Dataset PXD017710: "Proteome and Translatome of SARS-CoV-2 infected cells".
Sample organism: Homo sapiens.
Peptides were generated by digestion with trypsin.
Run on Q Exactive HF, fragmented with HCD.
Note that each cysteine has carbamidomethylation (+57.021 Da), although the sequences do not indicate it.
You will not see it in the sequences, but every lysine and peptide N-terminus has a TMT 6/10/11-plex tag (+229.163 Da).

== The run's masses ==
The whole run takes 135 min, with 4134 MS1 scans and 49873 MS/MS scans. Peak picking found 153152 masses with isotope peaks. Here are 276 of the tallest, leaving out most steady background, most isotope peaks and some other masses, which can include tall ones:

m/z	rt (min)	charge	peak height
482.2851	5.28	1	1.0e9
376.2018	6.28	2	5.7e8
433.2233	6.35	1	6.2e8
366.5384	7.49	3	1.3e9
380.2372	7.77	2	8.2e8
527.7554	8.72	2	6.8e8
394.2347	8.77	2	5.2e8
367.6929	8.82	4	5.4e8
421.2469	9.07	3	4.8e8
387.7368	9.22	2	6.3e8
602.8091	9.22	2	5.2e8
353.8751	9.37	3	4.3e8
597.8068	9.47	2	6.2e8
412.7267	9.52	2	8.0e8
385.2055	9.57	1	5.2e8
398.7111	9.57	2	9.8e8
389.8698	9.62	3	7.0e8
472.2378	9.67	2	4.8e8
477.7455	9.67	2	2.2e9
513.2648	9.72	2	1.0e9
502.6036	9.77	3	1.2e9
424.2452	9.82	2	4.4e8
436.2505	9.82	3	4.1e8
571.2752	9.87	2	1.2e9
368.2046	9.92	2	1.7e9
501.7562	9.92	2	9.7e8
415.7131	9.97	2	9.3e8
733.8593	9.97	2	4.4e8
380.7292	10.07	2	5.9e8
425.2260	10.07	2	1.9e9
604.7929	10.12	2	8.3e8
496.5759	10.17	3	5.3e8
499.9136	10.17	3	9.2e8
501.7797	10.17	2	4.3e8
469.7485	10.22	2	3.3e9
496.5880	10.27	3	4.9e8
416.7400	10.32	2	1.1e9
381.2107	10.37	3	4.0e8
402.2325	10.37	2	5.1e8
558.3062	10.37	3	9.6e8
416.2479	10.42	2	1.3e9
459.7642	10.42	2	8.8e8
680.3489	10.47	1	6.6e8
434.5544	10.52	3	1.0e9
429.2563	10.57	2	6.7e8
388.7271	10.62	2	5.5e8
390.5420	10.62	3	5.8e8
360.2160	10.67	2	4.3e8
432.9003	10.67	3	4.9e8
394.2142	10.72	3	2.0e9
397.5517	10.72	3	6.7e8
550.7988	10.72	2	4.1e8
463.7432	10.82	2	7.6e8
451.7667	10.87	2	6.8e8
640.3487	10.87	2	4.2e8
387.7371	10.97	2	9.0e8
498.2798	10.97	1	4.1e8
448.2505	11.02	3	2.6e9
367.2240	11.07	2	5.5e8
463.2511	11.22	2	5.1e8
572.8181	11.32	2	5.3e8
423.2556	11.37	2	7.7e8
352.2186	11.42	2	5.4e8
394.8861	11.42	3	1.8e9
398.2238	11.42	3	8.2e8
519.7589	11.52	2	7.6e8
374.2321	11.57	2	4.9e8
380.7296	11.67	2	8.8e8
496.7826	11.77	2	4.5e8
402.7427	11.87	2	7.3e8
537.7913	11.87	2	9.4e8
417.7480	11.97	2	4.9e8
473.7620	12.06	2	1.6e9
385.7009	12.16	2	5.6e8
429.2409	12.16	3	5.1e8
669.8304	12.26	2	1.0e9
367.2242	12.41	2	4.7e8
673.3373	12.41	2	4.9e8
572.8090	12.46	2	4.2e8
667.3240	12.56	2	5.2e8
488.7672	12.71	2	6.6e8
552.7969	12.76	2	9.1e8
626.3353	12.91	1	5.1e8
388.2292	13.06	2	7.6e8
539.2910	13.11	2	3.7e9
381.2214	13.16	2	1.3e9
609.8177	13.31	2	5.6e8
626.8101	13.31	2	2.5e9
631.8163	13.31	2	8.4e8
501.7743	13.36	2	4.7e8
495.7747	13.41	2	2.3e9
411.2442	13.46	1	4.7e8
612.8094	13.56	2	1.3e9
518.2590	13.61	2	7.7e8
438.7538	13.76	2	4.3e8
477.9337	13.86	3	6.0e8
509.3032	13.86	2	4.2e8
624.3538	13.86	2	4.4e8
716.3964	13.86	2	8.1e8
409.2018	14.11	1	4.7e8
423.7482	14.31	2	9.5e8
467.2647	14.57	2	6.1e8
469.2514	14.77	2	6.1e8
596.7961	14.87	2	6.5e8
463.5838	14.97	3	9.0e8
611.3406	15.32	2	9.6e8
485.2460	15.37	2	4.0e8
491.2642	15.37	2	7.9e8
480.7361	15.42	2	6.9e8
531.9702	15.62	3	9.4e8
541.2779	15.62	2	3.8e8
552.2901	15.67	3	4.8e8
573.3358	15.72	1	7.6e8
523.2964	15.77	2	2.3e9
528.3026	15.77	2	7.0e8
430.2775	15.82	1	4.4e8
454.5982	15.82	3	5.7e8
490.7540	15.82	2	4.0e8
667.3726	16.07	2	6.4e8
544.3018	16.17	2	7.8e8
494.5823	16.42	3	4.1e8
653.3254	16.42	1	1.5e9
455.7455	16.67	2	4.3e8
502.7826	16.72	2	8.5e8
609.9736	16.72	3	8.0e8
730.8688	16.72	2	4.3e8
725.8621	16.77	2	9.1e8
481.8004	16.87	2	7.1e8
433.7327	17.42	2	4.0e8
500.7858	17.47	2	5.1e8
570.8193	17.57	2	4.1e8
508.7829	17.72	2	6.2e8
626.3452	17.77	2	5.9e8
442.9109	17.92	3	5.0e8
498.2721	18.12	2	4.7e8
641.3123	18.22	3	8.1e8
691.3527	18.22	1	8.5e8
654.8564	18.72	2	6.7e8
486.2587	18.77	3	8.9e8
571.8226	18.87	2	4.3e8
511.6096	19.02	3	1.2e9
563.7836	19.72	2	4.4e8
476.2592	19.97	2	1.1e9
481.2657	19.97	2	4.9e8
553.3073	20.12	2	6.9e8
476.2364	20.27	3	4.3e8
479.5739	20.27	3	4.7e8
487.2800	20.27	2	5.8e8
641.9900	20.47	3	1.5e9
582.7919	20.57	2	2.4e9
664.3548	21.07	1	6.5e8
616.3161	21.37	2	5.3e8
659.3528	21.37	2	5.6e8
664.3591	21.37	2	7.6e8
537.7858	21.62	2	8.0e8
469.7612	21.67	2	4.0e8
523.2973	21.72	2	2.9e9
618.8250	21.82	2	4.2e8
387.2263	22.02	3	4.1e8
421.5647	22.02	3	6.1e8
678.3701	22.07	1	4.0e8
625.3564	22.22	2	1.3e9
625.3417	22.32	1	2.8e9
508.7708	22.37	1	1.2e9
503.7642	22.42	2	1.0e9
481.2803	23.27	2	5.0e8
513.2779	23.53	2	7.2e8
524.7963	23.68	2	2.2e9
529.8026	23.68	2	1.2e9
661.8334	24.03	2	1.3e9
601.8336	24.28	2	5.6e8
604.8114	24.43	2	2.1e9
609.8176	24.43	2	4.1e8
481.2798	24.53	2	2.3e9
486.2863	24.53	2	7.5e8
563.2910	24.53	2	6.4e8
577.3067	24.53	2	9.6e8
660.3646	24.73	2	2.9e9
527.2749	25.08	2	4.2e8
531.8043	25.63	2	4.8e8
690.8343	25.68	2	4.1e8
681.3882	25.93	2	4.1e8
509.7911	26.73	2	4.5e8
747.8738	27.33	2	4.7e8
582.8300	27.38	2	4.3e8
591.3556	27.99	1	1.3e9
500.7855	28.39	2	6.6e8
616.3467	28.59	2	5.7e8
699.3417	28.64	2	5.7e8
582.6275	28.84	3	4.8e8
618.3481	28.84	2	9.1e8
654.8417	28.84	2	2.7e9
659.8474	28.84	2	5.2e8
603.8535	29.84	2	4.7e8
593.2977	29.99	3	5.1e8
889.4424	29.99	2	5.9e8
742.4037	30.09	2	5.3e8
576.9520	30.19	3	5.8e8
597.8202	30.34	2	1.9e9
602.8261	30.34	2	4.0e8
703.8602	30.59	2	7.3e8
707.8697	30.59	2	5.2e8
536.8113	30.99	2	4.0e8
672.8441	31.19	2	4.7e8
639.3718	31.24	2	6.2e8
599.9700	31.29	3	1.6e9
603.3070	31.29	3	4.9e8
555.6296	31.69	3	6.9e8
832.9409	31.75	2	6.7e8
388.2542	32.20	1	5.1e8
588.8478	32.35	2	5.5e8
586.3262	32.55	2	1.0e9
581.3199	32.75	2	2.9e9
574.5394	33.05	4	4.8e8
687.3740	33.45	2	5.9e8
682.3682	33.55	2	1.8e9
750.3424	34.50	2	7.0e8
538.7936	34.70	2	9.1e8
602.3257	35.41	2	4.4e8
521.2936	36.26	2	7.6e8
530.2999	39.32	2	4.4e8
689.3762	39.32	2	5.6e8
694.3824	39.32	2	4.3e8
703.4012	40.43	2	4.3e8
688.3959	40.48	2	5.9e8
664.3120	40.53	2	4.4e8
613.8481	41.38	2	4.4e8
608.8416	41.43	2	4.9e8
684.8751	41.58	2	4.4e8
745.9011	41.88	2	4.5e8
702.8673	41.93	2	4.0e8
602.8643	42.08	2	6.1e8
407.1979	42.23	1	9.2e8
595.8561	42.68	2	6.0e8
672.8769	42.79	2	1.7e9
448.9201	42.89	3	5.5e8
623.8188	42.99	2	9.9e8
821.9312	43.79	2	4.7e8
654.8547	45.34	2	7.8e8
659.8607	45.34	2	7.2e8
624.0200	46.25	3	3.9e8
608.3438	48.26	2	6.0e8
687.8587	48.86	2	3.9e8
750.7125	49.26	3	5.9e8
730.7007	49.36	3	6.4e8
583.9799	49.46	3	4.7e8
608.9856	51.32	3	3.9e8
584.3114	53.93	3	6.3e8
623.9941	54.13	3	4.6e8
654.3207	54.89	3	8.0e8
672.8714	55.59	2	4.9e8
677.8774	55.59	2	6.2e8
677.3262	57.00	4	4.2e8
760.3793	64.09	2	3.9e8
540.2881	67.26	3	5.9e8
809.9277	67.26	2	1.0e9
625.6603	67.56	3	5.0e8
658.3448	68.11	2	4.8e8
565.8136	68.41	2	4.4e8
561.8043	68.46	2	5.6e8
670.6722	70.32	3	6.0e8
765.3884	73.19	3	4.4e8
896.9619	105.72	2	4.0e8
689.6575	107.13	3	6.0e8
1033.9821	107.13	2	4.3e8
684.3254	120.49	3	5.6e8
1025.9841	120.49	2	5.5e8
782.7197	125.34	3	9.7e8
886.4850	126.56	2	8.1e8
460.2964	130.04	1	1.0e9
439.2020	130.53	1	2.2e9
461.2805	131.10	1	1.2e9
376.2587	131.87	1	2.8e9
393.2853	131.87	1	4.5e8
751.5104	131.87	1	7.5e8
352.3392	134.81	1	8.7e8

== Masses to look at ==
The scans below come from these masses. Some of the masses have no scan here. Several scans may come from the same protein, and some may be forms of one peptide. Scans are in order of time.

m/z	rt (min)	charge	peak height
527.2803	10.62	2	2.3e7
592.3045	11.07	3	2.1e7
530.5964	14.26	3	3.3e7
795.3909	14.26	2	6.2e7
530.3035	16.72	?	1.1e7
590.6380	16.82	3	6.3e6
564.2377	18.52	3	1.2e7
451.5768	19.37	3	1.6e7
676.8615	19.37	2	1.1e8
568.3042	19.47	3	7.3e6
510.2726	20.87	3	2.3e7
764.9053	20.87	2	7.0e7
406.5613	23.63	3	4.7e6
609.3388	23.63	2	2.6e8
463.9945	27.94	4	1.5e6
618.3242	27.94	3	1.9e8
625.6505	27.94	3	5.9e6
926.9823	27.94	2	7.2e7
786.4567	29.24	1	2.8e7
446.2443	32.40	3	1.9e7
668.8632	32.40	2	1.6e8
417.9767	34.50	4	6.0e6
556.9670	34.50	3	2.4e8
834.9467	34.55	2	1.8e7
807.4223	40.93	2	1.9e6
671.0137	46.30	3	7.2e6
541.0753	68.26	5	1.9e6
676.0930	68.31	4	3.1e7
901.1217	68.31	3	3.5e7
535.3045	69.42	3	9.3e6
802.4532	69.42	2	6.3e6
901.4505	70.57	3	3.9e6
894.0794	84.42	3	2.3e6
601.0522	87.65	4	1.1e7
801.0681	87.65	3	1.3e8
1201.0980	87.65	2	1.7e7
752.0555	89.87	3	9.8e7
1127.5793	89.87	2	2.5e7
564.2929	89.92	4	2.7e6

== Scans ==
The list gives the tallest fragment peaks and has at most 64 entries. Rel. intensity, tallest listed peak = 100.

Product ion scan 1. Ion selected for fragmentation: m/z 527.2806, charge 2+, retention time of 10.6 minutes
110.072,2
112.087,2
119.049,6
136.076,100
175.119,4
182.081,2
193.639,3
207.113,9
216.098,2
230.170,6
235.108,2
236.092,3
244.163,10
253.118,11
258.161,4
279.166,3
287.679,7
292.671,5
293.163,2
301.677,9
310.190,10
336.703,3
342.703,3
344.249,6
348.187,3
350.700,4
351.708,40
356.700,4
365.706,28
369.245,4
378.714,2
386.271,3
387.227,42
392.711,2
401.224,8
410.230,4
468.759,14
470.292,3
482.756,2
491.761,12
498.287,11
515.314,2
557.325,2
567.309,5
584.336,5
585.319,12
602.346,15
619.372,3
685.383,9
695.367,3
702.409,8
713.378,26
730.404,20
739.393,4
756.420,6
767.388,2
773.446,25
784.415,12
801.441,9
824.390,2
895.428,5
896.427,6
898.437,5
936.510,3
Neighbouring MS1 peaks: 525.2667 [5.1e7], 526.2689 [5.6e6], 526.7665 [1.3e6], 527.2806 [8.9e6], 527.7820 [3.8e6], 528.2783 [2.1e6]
Best hit: RESQAYA
Estimated probability: 98%
From: Secernin-2 (SCRN2, Q96FV2)
Annotation: 253.118: y2 | 386.271: b1 | 515.314: b2 | 602.346: b3 | 730.404: b4 | 365.706: b4++ | 801.441: b5 | 401.224: b5++ | 482.756: b6++ | 235.108: y2-H2O | 498.287: b2-NH3 | 584.336: b3-H2O | 585.319: b3-NH3 | 713.378: b4-NH3 | 356.700: b4-H2O++ | 784.415: b5-NH3 | 392.711: b5-NH3++ | 702.409: a4 | 773.446: a5 | 216.098: SQ internal | 112.087: Imm-R-NH3 | 136.076: Imm-Y | 230.170: whole tag

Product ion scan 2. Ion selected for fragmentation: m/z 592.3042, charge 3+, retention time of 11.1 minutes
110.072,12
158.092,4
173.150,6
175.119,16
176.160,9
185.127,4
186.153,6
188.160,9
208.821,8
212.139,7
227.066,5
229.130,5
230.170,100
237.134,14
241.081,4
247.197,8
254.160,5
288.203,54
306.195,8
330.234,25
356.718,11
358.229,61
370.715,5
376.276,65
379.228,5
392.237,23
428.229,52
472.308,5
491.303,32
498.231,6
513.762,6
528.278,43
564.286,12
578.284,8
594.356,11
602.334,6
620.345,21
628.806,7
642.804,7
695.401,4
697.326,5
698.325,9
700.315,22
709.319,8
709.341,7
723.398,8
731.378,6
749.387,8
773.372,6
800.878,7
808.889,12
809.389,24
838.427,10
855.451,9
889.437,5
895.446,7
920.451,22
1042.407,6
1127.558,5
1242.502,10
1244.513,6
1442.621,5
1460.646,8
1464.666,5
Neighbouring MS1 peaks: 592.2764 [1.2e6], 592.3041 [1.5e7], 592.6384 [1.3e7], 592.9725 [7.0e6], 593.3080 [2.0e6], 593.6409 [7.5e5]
Best hit: QPREDGNEEDK
Estimated probability: 99%
From: Y-box-binding protein 1 (YBX1, P67809)
Annotation: 376.276: y1 | 491.303: y2 | 620.345: y3 | 749.387: y4 | 920.451: y6 | 709.341: y10++ | 358.229: b1 | 306.195: b3++ | 370.715: b4++ | 855.451: b5 | 428.229: b5++ | 513.762: b7++ | 578.284: b8++ | 642.804: b9++ | 700.315: b10++ | 602.334: y3-H2O | 731.378: y4-H2O | 594.356: b3-NH3 | 723.398: b4-NH3 | 838.427: b5-NH3 | 895.446: b6-NH3 | 330.234: a1 | 254.160: PR internal | 498.231: PRED internal | 230.170: whole tag

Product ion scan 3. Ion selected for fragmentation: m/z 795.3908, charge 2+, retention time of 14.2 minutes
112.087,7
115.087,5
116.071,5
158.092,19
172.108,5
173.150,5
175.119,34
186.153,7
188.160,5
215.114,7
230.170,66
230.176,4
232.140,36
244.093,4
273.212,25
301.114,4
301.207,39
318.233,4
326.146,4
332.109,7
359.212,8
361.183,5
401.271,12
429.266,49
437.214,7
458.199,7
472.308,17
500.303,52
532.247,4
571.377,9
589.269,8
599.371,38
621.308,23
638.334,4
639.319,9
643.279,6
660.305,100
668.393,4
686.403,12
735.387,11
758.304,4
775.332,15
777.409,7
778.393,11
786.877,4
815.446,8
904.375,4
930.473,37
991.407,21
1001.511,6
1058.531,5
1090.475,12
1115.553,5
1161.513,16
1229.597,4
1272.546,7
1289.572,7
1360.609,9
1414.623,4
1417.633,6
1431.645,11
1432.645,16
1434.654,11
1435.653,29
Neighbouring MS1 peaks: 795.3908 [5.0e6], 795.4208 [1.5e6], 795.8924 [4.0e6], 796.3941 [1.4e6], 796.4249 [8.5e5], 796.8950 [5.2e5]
Best hit: AQAVSEDAGGNEGR
Estimated probability: 99%
From: Eukaryotic translation initiation factor 3 subunit B (EIF3B, P55884)
Annotation: 175.119: y1 | 232.140: y2 | 361.183: y3 | 532.247: y5 | 589.269: y6 | 660.305: y7 | 775.332: y8 | 904.375: y9 | 991.407: y10 | 1090.475: y11 | 1161.513: y12 | 1289.572: y13 | 301.207: b1 | 429.266: b2 | 500.303: b3 | 599.371: b4 | 686.403: b5 | 815.446: b6 | 930.473: b7 | 1001.511: b8 | 1058.531: b9 | 1115.553: b10 | 1229.597: b11 | 158.092: y1-NH3 | 215.114: y2-NH3 | 458.199: y4-NH3 | 643.279: y7-NH3 | 758.304: y8-NH3 | 1272.546: y13-NH3 | 668.393: b5-H2O | 273.212: a1 | 401.271: a2 | 472.308: a3 | 571.377: a4 | 786.877: prec-NH3++ | 244.093: NE internal | 301.114: GNE internal | 332.109: SED internal | 112.087: Imm-R-NH3 | 230.170: whole tag

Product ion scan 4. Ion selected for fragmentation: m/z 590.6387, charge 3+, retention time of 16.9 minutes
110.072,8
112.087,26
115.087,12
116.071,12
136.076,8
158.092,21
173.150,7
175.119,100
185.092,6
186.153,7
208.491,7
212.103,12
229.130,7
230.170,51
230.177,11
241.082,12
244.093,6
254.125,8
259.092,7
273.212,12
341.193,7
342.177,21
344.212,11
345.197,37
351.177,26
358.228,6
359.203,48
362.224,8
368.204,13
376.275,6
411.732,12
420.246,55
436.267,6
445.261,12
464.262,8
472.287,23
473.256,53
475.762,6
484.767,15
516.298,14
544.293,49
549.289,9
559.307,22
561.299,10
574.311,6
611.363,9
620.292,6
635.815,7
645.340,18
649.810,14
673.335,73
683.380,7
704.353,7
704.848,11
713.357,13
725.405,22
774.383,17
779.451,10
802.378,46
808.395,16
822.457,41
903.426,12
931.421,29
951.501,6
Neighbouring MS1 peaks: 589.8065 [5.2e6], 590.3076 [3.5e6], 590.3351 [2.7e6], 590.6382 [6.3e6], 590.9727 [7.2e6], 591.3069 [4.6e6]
Best hit: DQAEEEPNRIPSR
Estimated probability: 99%
From: Mediator of DNA damage checkpoint protein 1 (MDC1, Q14676)
Annotation: 175.119: y1 | 359.203: y3 | 472.287: y4 | 420.246: y7++ | 484.767: y8++ | 549.289: y9++ | 713.357: y12++ | 345.197: b1 | 473.256: b2 | 544.293: b3 | 673.335: b4 | 802.378: b5 | 931.421: b6 | 649.810: b9++ | 158.092: y1-NH3 | 341.193: y3-H2O | 342.177: y3-NH3 | 611.363: y5-NH3 | 725.405: y6-NH3 | 822.457: y7-NH3 | 411.732: y7-NH3++ | 951.501: y8-NH3 | 475.762: y8-H2O++ | 704.353: y12-H2O++ | 704.848: y12-NH3++ | 445.261: a2 | 516.298: a3 | 645.340: a4 | 774.383: a5 | 903.426: a6 | 185.092: PS internal | 212.103: PN internal | 241.082: EE-H2O internal | 259.092: EE internal | 368.204: PNR internal | 112.087: Imm-R-NH3 | 230.170: whole tag

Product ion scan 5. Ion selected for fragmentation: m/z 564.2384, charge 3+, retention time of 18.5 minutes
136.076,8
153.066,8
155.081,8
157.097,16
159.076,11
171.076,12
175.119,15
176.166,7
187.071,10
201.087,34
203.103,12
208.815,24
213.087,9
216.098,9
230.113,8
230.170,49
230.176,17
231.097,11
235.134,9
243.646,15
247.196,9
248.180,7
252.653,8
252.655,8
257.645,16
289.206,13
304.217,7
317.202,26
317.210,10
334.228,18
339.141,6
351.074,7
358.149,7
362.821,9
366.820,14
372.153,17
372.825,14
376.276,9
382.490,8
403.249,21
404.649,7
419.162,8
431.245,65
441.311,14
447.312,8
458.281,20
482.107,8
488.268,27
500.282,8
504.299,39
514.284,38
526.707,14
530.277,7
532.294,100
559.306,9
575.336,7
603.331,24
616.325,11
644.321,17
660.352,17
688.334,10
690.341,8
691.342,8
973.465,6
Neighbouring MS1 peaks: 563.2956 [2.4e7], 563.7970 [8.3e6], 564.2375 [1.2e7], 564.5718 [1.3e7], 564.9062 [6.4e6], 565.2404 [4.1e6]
Best hit: none found

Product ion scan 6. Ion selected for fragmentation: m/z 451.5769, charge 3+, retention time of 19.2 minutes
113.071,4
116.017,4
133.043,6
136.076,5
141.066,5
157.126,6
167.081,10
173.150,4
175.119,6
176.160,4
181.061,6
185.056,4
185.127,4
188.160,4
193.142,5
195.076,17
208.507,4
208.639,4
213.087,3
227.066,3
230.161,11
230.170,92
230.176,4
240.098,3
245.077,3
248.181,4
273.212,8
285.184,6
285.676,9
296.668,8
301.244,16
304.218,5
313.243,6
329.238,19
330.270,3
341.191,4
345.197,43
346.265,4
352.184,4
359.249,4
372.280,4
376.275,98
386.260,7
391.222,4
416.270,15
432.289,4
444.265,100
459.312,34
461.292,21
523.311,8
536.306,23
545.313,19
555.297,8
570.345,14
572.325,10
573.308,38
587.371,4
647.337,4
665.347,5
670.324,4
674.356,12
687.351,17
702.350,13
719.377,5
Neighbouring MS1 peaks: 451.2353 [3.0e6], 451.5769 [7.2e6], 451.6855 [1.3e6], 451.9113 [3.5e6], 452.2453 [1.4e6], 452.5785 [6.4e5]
Best hit: VDEEQM[Oxidation]K
Estimated probability: 99%
From: X-ray repair cross-complementing protein 5 (XRCC5, P13010)
Annotation: 376.275: y1 | 523.311: y2 | 329.238: b1 | 444.265: b2 | 573.308: b3 | 702.350: b4 | 359.249: y1-NH3 | 459.312: y2-CH4SO | 587.371: y3-CH4SO | 555.297: b3-H2O | 301.244: a1 | 416.270: a2 | 545.313: a3 | 674.356: a4 | 227.066: DE-H2O internal | 245.077: DE internal | 230.170: whole tag

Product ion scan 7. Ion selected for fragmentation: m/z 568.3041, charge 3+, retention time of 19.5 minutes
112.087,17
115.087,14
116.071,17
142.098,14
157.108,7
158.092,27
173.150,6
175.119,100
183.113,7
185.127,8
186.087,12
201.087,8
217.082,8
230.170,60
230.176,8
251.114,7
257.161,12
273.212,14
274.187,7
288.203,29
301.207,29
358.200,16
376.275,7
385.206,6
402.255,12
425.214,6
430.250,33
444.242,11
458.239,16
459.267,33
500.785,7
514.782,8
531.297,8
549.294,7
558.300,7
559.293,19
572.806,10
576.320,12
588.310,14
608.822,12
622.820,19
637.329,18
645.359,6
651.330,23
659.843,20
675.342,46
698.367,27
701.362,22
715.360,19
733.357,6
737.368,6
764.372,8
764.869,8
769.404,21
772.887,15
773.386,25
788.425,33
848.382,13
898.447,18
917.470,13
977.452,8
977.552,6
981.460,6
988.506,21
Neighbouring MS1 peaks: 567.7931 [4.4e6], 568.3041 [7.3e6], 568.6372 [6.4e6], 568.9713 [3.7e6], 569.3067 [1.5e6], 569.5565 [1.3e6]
Best hit: AEERAELSEGQVR
Estimated probability: 99%
From: a variant or close relative of Tropomyosin alpha-1 chain (TPM1, P09493)
Annotation: 175.119: y1 | 274.187: y2 | 459.267: y4 | 588.310: y5 | 675.342: y6 | 788.425: y7 | 917.470: y8 | 988.506: y9 | 572.806: y10++ | 637.329: y11++ | 301.207: b1 | 430.250: b2 | 559.293: b3 | 358.200: b4++ | 458.239: b6++ | 514.782: b7++ | 558.300: b8++ | 622.820: b9++ | 651.330: b10++ | 715.360: b11++ | 157.108: y1-H2O | 158.092: y1-NH3 | 257.161: y2-NH3 | 698.367: b4-NH3 | 769.404: b5-NH3 | 385.206: b5-NH3++ | 898.447: b6-NH3 | 549.294: b8-H2O++ | 273.212: a1 | 402.255: a2 | 531.297: a3 | 186.087: GQ internal | 201.087: AE internal | 217.082: SE internal | 112.087: Imm-R-NH3 | 230.170: whole tag

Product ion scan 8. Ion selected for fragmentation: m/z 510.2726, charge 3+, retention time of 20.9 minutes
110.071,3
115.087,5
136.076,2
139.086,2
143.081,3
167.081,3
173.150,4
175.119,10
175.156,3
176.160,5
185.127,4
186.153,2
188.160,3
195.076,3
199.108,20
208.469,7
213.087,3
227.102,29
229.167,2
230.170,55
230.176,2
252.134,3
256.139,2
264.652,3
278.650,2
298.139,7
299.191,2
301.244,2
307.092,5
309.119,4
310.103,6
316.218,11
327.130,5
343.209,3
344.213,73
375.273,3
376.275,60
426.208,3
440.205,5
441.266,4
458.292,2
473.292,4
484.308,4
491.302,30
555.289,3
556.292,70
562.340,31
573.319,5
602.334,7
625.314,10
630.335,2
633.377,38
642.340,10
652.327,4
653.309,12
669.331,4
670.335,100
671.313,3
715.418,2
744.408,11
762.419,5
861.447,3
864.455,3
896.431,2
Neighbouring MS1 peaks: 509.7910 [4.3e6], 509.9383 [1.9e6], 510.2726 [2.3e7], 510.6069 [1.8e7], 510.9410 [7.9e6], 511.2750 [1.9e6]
Best hit: NPDNPEAADK
Estimated probability: 99%
From: DnaJ homolog subfamily C member 5 (DNAJC5, Q9H3Z4)
Annotation: 376.275: y1 | 491.302: y2 | 562.340: y3 | 633.377: y4 | 762.419: y5 | 344.213: b1 | 441.266: b2 | 556.292: b3 | 670.335: b4 | 896.431: b6 | 473.292: y2-H2O | 744.408: y5-H2O | 652.327: b4-H2O | 653.309: b4-NH3 | 316.218: a1 | 642.340: a4 | 115.087: AA-CO internal | 143.081: AA internal | 199.108: PE-CO internal | 213.087: PD internal | 227.102: PE internal | 298.139: PEA internal | 327.130: PDN internal | 230.170: whole tag

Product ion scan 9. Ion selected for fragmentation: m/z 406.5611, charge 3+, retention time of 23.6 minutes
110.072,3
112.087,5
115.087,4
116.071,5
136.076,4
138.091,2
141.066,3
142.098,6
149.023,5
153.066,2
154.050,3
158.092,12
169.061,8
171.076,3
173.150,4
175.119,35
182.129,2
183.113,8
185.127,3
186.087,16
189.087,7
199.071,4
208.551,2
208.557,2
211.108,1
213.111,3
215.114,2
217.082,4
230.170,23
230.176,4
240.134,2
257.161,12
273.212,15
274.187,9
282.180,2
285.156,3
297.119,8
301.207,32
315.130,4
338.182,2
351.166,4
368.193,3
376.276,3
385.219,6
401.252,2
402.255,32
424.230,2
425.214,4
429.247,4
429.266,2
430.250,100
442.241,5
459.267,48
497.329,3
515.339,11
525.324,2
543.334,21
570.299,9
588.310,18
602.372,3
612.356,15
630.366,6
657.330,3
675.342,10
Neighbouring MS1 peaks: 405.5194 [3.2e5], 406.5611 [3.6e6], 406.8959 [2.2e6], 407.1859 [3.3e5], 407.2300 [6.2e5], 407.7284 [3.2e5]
Compared with scan 7, this peptide measures about 485.23 Da lighter. The peaks in common include that scan's b1, b2, y1, y2, y4, y5 and y6.
Best hit: AELSEGQVR
Estimated probability: 99%
From: a variant or close relative of Tropomyosin alpha-1 chain (TPM1, P09493)
Annotation: 175.119: y1 | 274.187: y2 | 459.267: y4 | 588.310: y5 | 675.342: y6 | 301.207: b1 | 430.250: b2 | 543.334: b3 | 630.366: b4 | 158.092: y1-NH3 | 257.161: y2-NH3 | 385.219: y3-NH3 | 442.241: y4-NH3 | 570.299: y5-H2O | 657.330: y6-H2O | 525.324: b3-H2O | 612.356: b4-H2O | 273.212: a1 | 402.255: a2 | 515.339: a3 | 602.372: a4 | 186.087: GQ internal | 189.087: SE-CO internal | 199.071: SE-H2O internal | 217.082: SE internal | 285.156: GQV internal | 297.119: EGQ-H2O internal | 315.130: EGQ internal | 112.087: Imm-R-NH3 | 230.170: whole tag

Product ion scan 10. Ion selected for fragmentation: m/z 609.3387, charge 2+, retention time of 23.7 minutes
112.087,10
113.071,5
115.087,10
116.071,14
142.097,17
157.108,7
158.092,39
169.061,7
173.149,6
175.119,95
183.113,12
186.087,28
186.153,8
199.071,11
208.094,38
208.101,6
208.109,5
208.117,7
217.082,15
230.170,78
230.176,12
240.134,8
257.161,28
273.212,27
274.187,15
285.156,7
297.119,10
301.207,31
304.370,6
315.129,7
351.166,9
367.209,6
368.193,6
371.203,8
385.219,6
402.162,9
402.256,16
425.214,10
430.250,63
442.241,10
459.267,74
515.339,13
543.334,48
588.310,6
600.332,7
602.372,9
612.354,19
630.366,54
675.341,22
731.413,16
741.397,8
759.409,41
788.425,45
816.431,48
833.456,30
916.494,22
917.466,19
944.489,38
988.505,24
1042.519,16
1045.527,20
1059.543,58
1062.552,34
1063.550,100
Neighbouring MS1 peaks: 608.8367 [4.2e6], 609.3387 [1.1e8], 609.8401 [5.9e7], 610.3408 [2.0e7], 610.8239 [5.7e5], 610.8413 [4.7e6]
The same neutral mass as scan 9, in a different charge state and at about the same time. Shared peaks include that scan's b2, b3, b4, y1, y2, y4, y5 and y6.
Best hit: AELSEGQVR
Estimated probability: 99%
From: a variant or close relative of Tropomyosin alpha-1 chain (TPM1, P09493)
Annotation: 175.119: y1 | 274.187: y2 | 459.267: y4 | 588.310: y5 | 675.341: y6 | 788.425: y7 | 917.466: y8 | 301.207: b1 | 430.250: b2 | 543.334: b3 | 630.366: b4 | 759.409: b5 | 816.431: b6 | 944.489: b7 | 157.108: y1-H2O | 158.092: y1-NH3 | 257.161: y2-NH3 | 385.219: y3-NH3 | 442.241: y4-NH3 | 612.354: b4-H2O | 741.397: b5-H2O | 273.212: a1 | 402.256: a2 | 515.339: a3 | 602.372: a4 | 731.413: a5 | 916.494: a7 | 600.332: prec-H2O++ | 186.087: GQ internal | 199.071: SE-H2O internal | 217.082: SE internal | 285.156: GQV internal | 297.119: EGQ-H2O internal | 315.129: EGQ internal | 402.162: SEGQ internal | 112.087: Imm-R-NH3 | 230.170: whole tag

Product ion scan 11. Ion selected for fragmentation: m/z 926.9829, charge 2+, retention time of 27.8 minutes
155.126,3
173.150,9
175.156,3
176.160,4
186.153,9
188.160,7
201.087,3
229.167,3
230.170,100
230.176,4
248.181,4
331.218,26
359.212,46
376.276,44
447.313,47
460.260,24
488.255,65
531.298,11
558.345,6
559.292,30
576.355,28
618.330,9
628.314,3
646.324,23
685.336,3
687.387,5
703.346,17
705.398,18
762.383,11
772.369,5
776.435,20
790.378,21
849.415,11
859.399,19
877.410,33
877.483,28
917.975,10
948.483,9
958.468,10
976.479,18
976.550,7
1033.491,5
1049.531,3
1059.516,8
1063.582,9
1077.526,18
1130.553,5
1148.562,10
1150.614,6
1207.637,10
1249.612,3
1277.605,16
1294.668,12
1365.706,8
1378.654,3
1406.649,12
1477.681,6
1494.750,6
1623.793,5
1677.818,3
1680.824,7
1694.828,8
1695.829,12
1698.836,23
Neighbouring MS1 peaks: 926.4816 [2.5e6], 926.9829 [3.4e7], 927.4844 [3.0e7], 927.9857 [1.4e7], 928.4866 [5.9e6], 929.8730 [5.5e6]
Best hit: EEASGSSVTAEEAK
Estimated probability: 99%
From: X-ray repair cross-complementing protein 5 (XRCC5, P13010)
Annotation: 376.276: y1 | 447.313: y2 | 576.355: y3 | 705.398: y4 | 776.435: y5 | 877.483: y6 | 976.550: y7 | 1063.582: y8 | 1150.614: y9 | 1207.637: y10 | 1294.668: y11 | 1365.706: y12 | 1494.750: y13 | 359.212: b1 | 488.255: b2 | 559.292: b3 | 646.324: b4 | 703.346: b5 | 790.378: b6 | 877.410: b7 | 976.479: b8 | 1077.526: b9 | 1148.562: b10 | 1277.605: b11 | 1406.649: b12 | 1477.681: b13 | 558.345: y3-H2O | 687.387: y4-H2O | 628.314: b4-H2O | 685.336: b5-H2O | 772.369: b6-H2O | 859.399: b7-H2O | 958.468: b8-H2O | 1059.516: b9-H2O | 1130.553: b10-H2O | 331.218: a1 | 460.260: a2 | 531.298: a3 | 618.330: a4 | 762.383: a6 | 849.415: a7 | 948.483: a8 | 1049.531: a9 | 1249.612: a11 | 1378.654: a12 | 917.975: prec-H2O++ | 201.087: EA internal | 230.170: whole tag

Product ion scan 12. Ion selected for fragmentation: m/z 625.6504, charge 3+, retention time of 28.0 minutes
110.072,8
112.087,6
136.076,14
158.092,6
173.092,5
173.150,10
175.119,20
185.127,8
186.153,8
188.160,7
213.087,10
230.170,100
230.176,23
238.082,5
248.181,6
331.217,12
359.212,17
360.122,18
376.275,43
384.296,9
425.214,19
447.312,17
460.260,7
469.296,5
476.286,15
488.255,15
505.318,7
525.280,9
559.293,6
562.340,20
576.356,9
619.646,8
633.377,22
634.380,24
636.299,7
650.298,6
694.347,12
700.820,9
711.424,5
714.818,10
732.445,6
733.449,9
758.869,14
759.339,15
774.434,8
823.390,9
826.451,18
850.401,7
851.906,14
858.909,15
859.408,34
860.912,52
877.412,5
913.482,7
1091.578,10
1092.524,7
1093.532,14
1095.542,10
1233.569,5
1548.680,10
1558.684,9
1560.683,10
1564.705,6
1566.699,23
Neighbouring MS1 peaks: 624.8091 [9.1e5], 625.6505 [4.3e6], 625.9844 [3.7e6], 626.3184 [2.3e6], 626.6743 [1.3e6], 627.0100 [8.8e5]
Compared with scan 11, this peptide measures about 21.98 Da heavier. Recurring here: scan 11's b1, b2, b3, b7, y1, y2 and y3.
Best hit: EEASGSSVTAEEAK with a sodium ion in place of a proton (+21.982 Da) (unlocalised)
Estimated probability: 90%
From: X-ray repair cross-complementing protein 5 (XRCC5, P13010)
Annotation: 376.275: y1 | 447.312: y2 | 576.356: y3 | 694.347: y12++ | 758.869: y13++ | 359.212: b1 | 488.255: b2 | 559.293: b3 | 877.412: b7 | 331.217: a1 | 460.260: a2 | 619.646: prec-H2O+++ | 230.170: whole tag

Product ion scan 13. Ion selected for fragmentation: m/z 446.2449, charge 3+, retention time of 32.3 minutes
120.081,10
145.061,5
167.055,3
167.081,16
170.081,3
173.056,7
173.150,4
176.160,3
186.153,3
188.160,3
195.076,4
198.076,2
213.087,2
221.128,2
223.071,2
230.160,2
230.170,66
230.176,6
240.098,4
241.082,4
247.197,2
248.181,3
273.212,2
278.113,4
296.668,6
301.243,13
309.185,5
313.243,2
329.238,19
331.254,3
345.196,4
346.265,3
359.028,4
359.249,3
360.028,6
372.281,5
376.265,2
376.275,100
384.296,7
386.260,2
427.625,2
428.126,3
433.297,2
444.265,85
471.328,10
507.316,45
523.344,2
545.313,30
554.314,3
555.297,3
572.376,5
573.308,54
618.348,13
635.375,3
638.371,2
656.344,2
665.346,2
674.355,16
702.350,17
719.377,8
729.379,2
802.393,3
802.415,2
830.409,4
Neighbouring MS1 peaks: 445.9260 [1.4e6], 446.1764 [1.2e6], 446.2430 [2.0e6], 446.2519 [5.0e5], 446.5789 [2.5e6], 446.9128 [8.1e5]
Compared with scan 6, the neutral mass is about 16.00 Da lighter. Recurring here: scan 6's b1, b2, b3, b4 and y1. Moved by the same mass: scan 6's y2 to 507.316.
Best hit: VDEEQMK
Estimated probability: 99%
From: X-ray repair cross-complementing protein 5 (XRCC5, P13010)
Annotation: 376.275: y1 | 507.316: y2 | 635.375: y3 | 329.238: b1 | 444.265: b2 | 573.308: b3 | 702.350: b4 | 830.409: b5 | 359.249: y1-NH3 | 618.348: y3-NH3 | 555.297: b3-H2O | 301.243: a1 | 545.313: a3 | 674.355: a4 | 802.415: a5 | 230.170: whole tag

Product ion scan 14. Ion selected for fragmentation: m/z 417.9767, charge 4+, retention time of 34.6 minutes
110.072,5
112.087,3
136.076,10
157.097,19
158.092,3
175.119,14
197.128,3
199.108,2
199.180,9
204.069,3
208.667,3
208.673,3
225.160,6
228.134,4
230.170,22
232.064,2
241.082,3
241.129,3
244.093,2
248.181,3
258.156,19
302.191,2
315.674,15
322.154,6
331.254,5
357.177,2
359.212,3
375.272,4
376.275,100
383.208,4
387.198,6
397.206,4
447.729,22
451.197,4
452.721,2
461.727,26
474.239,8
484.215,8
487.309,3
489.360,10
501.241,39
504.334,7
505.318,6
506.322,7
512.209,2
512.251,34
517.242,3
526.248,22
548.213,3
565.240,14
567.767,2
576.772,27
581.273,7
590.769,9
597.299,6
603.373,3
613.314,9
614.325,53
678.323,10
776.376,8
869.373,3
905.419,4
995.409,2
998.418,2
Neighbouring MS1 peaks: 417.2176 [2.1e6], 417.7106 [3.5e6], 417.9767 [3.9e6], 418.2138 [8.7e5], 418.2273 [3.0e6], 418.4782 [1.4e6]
Best hit: EDRYEEEIK
Estimated probability: 99%
From: Tropomyosin alpha-1 chain (TPM1, P09493)
Annotation: 376.275: y1 | 489.360: y2 | 359.212: b1 | 474.239: b2 | 315.674: b3++ | 397.206: b4++ | 461.727: b5++ | 526.248: b6++ | 590.769: b7++ | 613.314: b3-NH3 | 776.376: b4-NH3 | 905.419: b5-NH3 | 452.721: b5-H2O++ | 517.242: b6-H2O++ | 112.087: Imm-R-NH3 | 136.076: Imm-Y | 230.170: whole tag

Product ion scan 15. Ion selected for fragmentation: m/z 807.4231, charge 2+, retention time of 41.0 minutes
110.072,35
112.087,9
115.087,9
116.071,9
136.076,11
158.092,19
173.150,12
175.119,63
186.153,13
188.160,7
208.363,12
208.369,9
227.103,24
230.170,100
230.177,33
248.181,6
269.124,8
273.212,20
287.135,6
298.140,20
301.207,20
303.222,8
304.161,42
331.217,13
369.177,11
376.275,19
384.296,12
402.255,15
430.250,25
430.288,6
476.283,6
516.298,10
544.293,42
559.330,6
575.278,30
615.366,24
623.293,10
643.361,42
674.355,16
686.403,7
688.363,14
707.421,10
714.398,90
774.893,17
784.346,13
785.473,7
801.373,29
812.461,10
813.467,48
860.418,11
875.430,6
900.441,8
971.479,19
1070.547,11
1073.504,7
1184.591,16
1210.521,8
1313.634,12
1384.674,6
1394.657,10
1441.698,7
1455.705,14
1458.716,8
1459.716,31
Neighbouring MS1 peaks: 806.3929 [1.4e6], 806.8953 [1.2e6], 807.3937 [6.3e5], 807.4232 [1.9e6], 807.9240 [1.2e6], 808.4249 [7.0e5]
Best hit: AENVAVPEAAEER
Estimated probability: 99%
From: Eukaryotic translation initiation factor 3 subunit B (EIF3B, P55884)
Annotation: 175.119: y1 | 304.161: y2 | 575.278: y5 | 801.373: y7 | 900.441: y8 | 971.479: y9 | 1070.547: y10 | 1184.591: y11 | 1313.634: y12 | 301.207: b1 | 430.250: b2 | 544.293: b3 | 643.361: b4 | 714.398: b5 | 813.467: b6 | 158.092: y1-NH3 | 287.135: y2-NH3 | 784.346: y7-NH3 | 273.212: a1 | 402.255: a2 | 516.298: a3 | 615.366: a4 | 686.403: a5 | 785.473: a6 | 227.103: PE internal | 298.140: PEA internal | 369.177: PEAA internal | 112.087: Imm-R-NH3 | 230.170: whole tag

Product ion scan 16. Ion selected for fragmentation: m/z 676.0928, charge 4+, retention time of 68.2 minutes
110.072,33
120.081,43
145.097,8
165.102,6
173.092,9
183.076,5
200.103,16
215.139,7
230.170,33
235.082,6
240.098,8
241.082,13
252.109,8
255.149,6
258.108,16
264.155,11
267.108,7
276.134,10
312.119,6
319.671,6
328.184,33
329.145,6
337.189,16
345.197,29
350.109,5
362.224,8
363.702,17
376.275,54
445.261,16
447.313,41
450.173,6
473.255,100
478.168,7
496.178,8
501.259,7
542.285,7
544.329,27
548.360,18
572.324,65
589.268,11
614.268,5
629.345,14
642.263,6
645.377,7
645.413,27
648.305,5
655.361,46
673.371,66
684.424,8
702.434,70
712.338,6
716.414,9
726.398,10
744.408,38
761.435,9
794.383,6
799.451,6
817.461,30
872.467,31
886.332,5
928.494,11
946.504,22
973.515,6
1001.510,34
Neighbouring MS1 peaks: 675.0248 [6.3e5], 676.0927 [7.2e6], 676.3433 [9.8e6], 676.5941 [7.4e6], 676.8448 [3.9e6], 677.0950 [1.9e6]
Best hit: DQVTAQEIFQDNHEDGPTAK
Estimated probability: 99%
From: X-ray repair cross-complementing protein 5 (XRCC5, P13010)
Annotation: 376.275: y1 | 447.313: y2 | 548.360: y3 | 645.413: y4 | 702.434: y5 | 817.461: y6 | 946.504: y7 | 542.285: y8++ | 794.383: y12++ | 345.197: b1 | 473.255: b2 | 572.324: b3 | 673.371: b4 | 744.408: b5 | 872.467: b6 | 1001.510: b7 | 684.424: y5-H2O | 799.451: y6-H2O | 928.494: y7-H2O | 648.305: y10-NH3++ | 712.338: y11-NH3++ | 655.361: b4-H2O | 726.398: b5-H2O | 445.261: a2 | 544.329: a3 | 645.377: a4 | 716.414: a5 | 973.515: a7 | 145.097: TA-CO internal | 173.092: TA internal | 200.103: AQ internal | 240.098: QE-H2O internal | 252.109: NH internal | 258.108: QE internal | 267.108: HE internal | 276.134: FQ internal | 329.145: AQE internal | 496.178: DNHE internal | 110.072: Imm-H | 120.081: Imm-F | 230.170: whole tag

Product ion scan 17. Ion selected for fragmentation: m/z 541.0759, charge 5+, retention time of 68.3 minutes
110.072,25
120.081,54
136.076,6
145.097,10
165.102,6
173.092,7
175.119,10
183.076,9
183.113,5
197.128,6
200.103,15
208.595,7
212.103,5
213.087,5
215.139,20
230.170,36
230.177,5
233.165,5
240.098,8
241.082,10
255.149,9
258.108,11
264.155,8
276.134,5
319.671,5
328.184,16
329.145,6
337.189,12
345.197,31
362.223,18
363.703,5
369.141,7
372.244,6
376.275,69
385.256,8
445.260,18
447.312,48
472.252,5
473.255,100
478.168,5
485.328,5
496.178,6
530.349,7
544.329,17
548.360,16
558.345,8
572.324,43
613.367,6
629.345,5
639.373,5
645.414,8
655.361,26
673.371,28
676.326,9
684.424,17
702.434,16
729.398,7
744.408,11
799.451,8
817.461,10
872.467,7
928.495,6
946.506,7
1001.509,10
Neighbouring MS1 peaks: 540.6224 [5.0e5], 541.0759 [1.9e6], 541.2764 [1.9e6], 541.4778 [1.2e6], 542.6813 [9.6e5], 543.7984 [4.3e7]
Same neutral mass as scan 16, at another charge and at about the same time. The peaks in common include scan 16's b7, y1, y2, y3, y4, y5, y6 and y7.
Best hit: DQVTAQEIFQDNHEDGPTAK
Estimated probability: 99%
From: X-ray repair cross-complementing protein 5 (XRCC5, P13010)
Annotation: 376.275: y1 | 447.312: y2 | 548.360: y3 | 645.414: y4 | 702.434: y5 | 817.461: y6 | 946.506: y7 | 345.197: b1 | 473.255: b2 | 572.324: b3 | 673.371: b4 | 744.408: b5 | 872.467: b6 | 1001.509: b7 | 530.349: y3-H2O | 684.424: y5-H2O | 799.451: y6-H2O | 928.495: y7-H2O | 655.361: b4-H2O | 445.260: a2 | 544.329: a3 | 145.097: TA-CO internal | 173.092: TA internal | 200.103: AQ internal | 240.098: QE-H2O internal | 258.108: QE internal | 276.134: FQ internal | 329.145: AQE internal | 496.178: DNHE internal | 110.072: Imm-H | 120.081: Imm-F | 230.170: whole tag

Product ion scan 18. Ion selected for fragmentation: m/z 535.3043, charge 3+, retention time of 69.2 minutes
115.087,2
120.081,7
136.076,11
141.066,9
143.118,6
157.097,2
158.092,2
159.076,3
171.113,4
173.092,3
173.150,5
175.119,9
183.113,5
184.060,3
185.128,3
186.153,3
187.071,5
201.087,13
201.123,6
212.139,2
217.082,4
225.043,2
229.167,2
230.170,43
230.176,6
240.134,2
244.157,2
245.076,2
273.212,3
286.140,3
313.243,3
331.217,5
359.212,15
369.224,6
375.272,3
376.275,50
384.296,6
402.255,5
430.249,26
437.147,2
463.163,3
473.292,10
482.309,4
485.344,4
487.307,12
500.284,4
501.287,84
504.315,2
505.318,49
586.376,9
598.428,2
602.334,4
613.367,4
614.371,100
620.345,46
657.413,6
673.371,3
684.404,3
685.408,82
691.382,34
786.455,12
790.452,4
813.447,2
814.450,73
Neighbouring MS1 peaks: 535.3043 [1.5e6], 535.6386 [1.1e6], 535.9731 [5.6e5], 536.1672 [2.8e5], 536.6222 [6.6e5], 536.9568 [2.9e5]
Best hit: EAALAEVADEK
Estimated probability: 99%
From: Condensin complex subunit 2 (NCAPH, Q15003)
Annotation: 376.275: y1 | 505.318: y2 | 620.345: y3 | 691.382: y4 | 790.452: y5 | 359.212: b1 | 430.249: b2 | 501.287: b3 | 614.371: b4 | 685.408: b5 | 814.450: b6 | 487.307: y2-H2O | 244.157: y2-H2O++ | 602.334: y3-H2O | 673.371: y4-H2O | 331.217: a1 | 402.255: a2 | 473.292: a3 | 586.376: a4 | 657.413: a5 | 786.455: a6 | 143.118: VA-CO internal | 159.076: AD-CO internal | 171.113: VA internal | 173.092: AE-CO internal | 185.128: AL internal | 187.071: AD internal | 201.087: AE internal | 217.082: DE-CO internal | 245.076: DE internal | 286.140: VAD internal | 230.170: whole tag

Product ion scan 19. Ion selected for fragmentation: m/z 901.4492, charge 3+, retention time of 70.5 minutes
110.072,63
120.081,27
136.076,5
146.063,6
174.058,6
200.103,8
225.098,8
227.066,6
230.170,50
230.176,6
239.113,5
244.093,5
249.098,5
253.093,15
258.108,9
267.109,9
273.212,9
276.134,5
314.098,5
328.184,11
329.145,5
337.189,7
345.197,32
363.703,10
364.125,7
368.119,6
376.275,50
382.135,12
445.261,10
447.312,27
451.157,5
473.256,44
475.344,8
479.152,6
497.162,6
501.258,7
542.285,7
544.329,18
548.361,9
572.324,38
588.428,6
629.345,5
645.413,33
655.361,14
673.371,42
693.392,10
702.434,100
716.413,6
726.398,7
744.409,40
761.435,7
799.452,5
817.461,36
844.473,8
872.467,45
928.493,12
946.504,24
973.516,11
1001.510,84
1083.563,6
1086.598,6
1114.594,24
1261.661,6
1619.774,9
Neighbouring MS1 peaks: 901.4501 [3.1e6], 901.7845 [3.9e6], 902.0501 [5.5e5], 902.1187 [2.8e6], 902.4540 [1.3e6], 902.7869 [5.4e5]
Compared with scan 17, the neutral mass is about 0.98 Da heavier. Recurring here: that scan's b7, y1, y2, y3, y4, y5, y6 and y7.
Best hit: DQVTAQEIFQDN[Deamidated]HEDGPTAK
Estimated probability: 65%
Alternatives: DQVTAQEIFQ[Deamidated]DNHEDGPTAK (30%)
From: X-ray repair cross-complementing protein 5 (XRCC5, P13010)
Annotation (best match): 376.275: y1 | 447.312: y2 | 548.361: y3 | 645.413: y4 | 702.434: y5 | 817.461: y6 | 946.504: y7 | 1083.563: y8 | 542.285: y8++ | 345.197: b1 | 473.256: b2 | 572.324: b3 | 673.371: b4 | 744.409: b5 | 872.467: b6 | 1001.510: b7 | 1114.594: b8 | 1261.661: b9 | 1619.774: b12 | 799.452: y6-H2O | 928.493: y7-H2O | 655.361: b4-H2O | 726.398: b5-H2O | 445.261: a2 | 544.329: a3 | 716.413: a5 | 844.473: a6 | 973.516: a7 | 1086.598: a8 | 200.103: AQ internal | 225.098: N[Deamidated]H-CO internal | 239.113: HE-CO internal | 244.093: QD internal | 249.098: HE-H2O internal | 253.093: N[Deamidated]H internal | 258.108: QE internal | 267.109: HE internal | 276.134: FQ internal | 329.145: AQE internal | 364.125: N[Deamidated]HE-H2O internal | 368.119: DN[Deamidated]H internal | 382.135: N[Deamidated]HE internal | 497.162: DN[Deamidated]HE internal | 110.072: Imm-H | 120.081: Imm-F | 230.170: whole tag

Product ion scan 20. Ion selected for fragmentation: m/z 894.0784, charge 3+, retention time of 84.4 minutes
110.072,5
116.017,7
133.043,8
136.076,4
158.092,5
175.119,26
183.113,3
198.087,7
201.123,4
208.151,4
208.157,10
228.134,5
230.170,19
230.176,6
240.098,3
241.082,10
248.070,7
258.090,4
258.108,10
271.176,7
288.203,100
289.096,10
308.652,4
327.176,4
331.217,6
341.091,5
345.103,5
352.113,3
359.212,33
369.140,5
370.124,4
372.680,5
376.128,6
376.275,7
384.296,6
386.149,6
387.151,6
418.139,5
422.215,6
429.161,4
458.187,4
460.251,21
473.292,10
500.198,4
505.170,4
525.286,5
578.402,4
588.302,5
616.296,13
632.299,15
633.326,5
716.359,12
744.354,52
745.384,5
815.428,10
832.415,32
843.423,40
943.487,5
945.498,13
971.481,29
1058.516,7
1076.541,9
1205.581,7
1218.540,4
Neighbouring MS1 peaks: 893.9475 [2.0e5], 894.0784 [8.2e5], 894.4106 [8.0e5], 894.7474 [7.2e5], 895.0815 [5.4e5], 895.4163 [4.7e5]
Best hit: EPCQVQSCQEEMISLGDGDIR
Estimated probability: 99%
From: Condensin complex subunit 2 (NCAPH, Q15003)
Annotation: 175.119: y1 | 288.203: y2 | 460.251: y4 | 632.299: y6 | 745.384: y7 | 832.415: y8 | 945.498: y9 | 1076.541: y10 | 1205.581: y11 | 359.212: b1 | 616.296: b3 | 744.354: b4 | 843.423: b5 | 971.481: b6 | 1058.516: b7 | 1218.540: b8 | 158.092: y1-NH3 | 271.176: y2-NH3 | 331.217: a1 | 588.302: a3 | 716.359: a4 | 815.428: a5 | 943.487: a6 | 183.113: IS-H2O internal | 201.123: IS internal | 228.134: QV internal | 240.098: QE-H2O internal | 248.070: SC internal | 258.090: PC internal | 258.108: QE internal | 289.096: CQ internal | 345.103: GDGD internal | 369.140: QEE-H2O internal | 376.128: QSC internal | 386.149: PCQ internal | 387.151: QEE internal | 418.139: CQE internal | 505.170: SCQE internal | 133.043: Imm-C(cam) | 230.170: whole tag

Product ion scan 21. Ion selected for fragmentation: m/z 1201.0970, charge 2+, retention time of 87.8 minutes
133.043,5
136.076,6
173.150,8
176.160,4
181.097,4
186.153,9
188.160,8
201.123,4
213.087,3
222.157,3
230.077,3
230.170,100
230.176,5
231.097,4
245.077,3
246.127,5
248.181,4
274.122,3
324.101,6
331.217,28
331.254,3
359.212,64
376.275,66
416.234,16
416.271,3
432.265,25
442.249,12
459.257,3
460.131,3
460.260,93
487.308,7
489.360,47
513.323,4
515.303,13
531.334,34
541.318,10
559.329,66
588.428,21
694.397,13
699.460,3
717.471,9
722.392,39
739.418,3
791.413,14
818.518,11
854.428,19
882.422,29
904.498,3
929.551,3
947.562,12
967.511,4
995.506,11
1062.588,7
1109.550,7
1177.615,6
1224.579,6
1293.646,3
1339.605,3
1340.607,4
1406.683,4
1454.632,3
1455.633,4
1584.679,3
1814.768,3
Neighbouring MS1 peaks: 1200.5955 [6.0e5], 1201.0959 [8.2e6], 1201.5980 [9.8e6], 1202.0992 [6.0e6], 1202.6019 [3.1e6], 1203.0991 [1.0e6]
Best hit: ETVYCLNDDDETEVLK
Estimated probability: 99%
From: X-ray repair cross-complementing protein 5 (XRCC5, P13010)
Annotation: 376.275: y1 | 489.360: y2 | 588.428: y3 | 717.471: y4 | 818.518: y5 | 947.562: y6 | 1062.588: y7 | 1177.615: y8 | 1406.683: y10 | 359.212: b1 | 460.260: b2 | 559.329: b3 | 722.392: b4 | 882.422: b5 | 995.506: b6 | 1109.550: b7 | 1224.579: b8 | 1339.605: b9 | 1454.632: b10 | 699.460: y4-H2O | 929.551: y6-H2O | 442.249: b2-H2O | 541.318: b3-H2O | 331.217: a1 | 432.265: a2 | 531.334: a3 | 694.397: a4 | 854.428: a5 | 967.511: a6 | 201.123: TV internal | 213.087: ET-H2O internal | 230.077: ND internal | 231.097: ET internal | 245.077: DE internal | 246.127: CL-CO internal | 274.122: CL internal | 324.101: YC internal | 460.131: NDDD internal | 133.043: Imm-C(cam) | 136.076: Imm-Y | 230.170: whole tag | 1340.607: b9 iso1 | 1455.633: b10 iso1

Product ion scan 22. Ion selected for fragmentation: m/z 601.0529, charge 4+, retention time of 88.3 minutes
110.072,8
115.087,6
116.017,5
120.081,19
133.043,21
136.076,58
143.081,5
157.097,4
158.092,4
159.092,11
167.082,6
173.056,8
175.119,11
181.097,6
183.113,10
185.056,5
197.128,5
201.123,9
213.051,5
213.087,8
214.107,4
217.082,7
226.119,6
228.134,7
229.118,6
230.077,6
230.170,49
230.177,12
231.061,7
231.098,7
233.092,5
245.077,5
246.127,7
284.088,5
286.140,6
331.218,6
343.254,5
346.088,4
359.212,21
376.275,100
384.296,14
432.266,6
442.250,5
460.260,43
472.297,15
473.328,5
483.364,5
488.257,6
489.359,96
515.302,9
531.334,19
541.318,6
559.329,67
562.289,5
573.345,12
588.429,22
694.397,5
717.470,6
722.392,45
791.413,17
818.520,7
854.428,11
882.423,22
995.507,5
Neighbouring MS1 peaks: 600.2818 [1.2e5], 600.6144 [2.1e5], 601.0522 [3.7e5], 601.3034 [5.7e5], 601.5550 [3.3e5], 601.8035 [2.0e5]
Same neutral mass as scan 21, at another charge. Recurring here: that scan's b4, b5, b6, y1, y2, y3, y4 and y5.
Best hit: ETVYCLNDDDETEVLK
Estimated probability: 99%
From: X-ray repair cross-complementing protein 5 (XRCC5, P13010)
Annotation: 376.275: y1 | 489.359: y2 | 588.429: y3 | 717.470: y4 | 818.520: y5 | 359.212: b1 | 460.260: b2 | 559.329: b3 | 722.392: b4 | 882.423: b5 | 995.507: b6 | 442.250: b2-H2O | 541.318: b3-H2O | 331.218: a1 | 432.266: a2 | 531.334: a3 | 694.397: a4 | 854.428: a5 | 183.113: TV-H2O internal | 201.123: TV internal | 213.087: ET-H2O internal | 217.082: DE-CO internal | 228.134: LN internal | 229.118: EV internal | 230.077: ND internal | 231.061: DD internal | 231.098: ET internal | 245.077: DE internal | 346.088: DDD internal | 133.043: Imm-C(cam) | 136.076: Imm-Y | 230.170: whole tag

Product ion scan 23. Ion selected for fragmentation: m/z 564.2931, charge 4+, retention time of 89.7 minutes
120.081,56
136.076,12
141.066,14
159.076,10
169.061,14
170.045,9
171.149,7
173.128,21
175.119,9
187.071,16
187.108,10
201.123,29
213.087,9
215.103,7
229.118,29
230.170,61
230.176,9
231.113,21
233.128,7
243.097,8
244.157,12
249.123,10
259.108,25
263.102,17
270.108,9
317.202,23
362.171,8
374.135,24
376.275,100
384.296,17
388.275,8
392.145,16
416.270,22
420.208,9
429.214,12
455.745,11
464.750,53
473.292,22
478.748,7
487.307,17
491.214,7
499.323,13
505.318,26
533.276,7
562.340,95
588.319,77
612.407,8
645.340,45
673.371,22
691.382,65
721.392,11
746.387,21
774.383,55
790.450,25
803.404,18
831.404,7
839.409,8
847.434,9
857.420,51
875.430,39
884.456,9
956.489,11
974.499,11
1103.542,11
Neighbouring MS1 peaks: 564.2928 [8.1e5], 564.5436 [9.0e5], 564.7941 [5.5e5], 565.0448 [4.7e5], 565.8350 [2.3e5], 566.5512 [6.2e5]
Best hit: SVGDGETVEFDVVEGEK
Estimated probability: 99%
From: Y-box-binding protein 1 (YBX1, P67809) (or a close relative)
Annotation: 376.275: y1 | 505.318: y2 | 562.340: y3 | 691.382: y4 | 790.450: y5 | 317.202: b1 | 416.270: b2 | 473.292: b3 | 588.319: b4 | 645.340: b5 | 774.383: b6 | 875.430: b7 | 974.499: b8 | 1103.542: b9 | 487.307: y2-H2O | 244.157: y2-H2O++ | 673.371: y4-H2O | 857.420: b7-H2O | 956.489: b8-H2O | 388.275: a2 | 746.387: a6 | 847.434: a7 | 159.076: GE-CO internal | 169.061: GE-H2O internal | 173.128: TV-CO internal | 187.071: GE internal | 187.108: DV-CO internal | 201.123: TV internal | 215.103: DV internal | 229.118: VE internal | 263.102: FD internal | 362.171: FDV internal | 374.135: EFD-H2O internal | 392.145: EFD internal | 491.214: VEFD internal | 120.081: Imm-F | 230.170: whole tag

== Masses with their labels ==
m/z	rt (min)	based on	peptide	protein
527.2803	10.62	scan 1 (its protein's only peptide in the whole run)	RESQAYA	SCRN2 (rests on one peptide)
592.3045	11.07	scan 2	QPREDGNEEDK	YBX1
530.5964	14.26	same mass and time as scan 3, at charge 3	AQAVSEDAGGNEGR	EIF3B
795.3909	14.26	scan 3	AQAVSEDAGGNEGR	EIF3B
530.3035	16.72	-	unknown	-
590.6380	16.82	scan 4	DQAEEEPNRIPSR	MDC1
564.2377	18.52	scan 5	unknown	-
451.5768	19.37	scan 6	VDEEQM[Oxidation]K	XRCC5
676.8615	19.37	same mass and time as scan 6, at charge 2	VDEEQM[Oxidation]K	XRCC5
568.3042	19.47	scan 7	AEERAELSEGQVR	a variant or close relative of TPM1
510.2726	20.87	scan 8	NPDNPEAADK	DNAJC5
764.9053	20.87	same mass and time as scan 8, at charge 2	NPDNPEAADK	DNAJC5
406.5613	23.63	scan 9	AELSEGQVR	a variant or close relative of TPM1
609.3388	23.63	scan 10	AELSEGQVR	a variant or close relative of TPM1
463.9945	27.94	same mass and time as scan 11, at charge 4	EEASGSSVTAEEAK	XRCC5
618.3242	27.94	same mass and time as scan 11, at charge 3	EEASGSSVTAEEAK	XRCC5
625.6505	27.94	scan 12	EEASGSSVTAEEAK with a sodium ion in place of a proton (+21.982 Da); the site is not settled	XRCC5
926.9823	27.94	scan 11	EEASGSSVTAEEAK	XRCC5
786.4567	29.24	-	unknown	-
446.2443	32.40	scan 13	VDEEQMK	XRCC5
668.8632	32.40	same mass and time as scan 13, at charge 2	VDEEQMK	XRCC5
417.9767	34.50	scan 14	EDRYEEEIK	TPM1
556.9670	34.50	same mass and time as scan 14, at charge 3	EDRYEEEIK	TPM1
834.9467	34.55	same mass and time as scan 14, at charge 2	EDRYEEEIK	TPM1
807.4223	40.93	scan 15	AENVAVPEAAEER	EIF3B
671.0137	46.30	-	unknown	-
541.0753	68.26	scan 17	DQVTAQEIFQDNHEDGPTAK	XRCC5
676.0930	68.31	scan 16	DQVTAQEIFQDNHEDGPTAK	XRCC5
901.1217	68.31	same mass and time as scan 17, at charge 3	DQVTAQEIFQDNHEDGPTAK	XRCC5
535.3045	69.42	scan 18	EAALAEVADEK	NCAPH
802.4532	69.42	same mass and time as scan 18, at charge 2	EAALAEVADEK	NCAPH
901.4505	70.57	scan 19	DQVTAQEIFQDN[Deamidated]HEDGPTAK (site uncertain)	XRCC5
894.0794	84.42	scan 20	EPCQVQSCQEEMISLGDGDIR	NCAPH
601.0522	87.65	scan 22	ETVYCLNDDDETEVLK	XRCC5
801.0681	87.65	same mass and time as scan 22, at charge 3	ETVYCLNDDDETEVLK	XRCC5
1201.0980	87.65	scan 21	ETVYCLNDDDETEVLK	XRCC5
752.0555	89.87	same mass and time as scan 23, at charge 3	SVGDGETVEFDVVEGEK	YBX1 (or a close relative)
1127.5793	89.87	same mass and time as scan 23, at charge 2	SVGDGETVEFDVVEGEK	YBX1 (or a close relative)
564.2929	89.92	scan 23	SVGDGETVEFDVVEGEK	YBX1 (or a close relative)

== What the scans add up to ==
- Scans 2 and 23: 2 peptides of Y-box-binding protein 1 (YBX1, P67809). These scans cover residues 102-118 and 254-264 of its 324 residues. 1 of the peptides could also come from a close relative.
- Scans 3 and 15: 2 peptides of Eukaryotic translation initiation factor 3 subunit B (EIF3B, P55884). These scans cover residues 4-16 and 121-134 of its 814 residues.
- Scans 6, 11, 12, 13, 16, 17, 19, 21 and 22: 4 peptides of X-ray repair cross-complementing protein 5 (XRCC5, P13010). These scans cover residues 292-307, 326-332, 546-565 and 689-702 of its 732 residues.
- Scans 7, 9, 10 and 14: 3 peptides of Tropomyosin alpha-1 chain (TPM1, P09493) or of its close relatives.
- Scans 18 and 20: 2 peptides of Condensin complex subunit 2 (NCAPH, Q15003). These scans cover residues 395-415 and 675-685 of its 741 residues.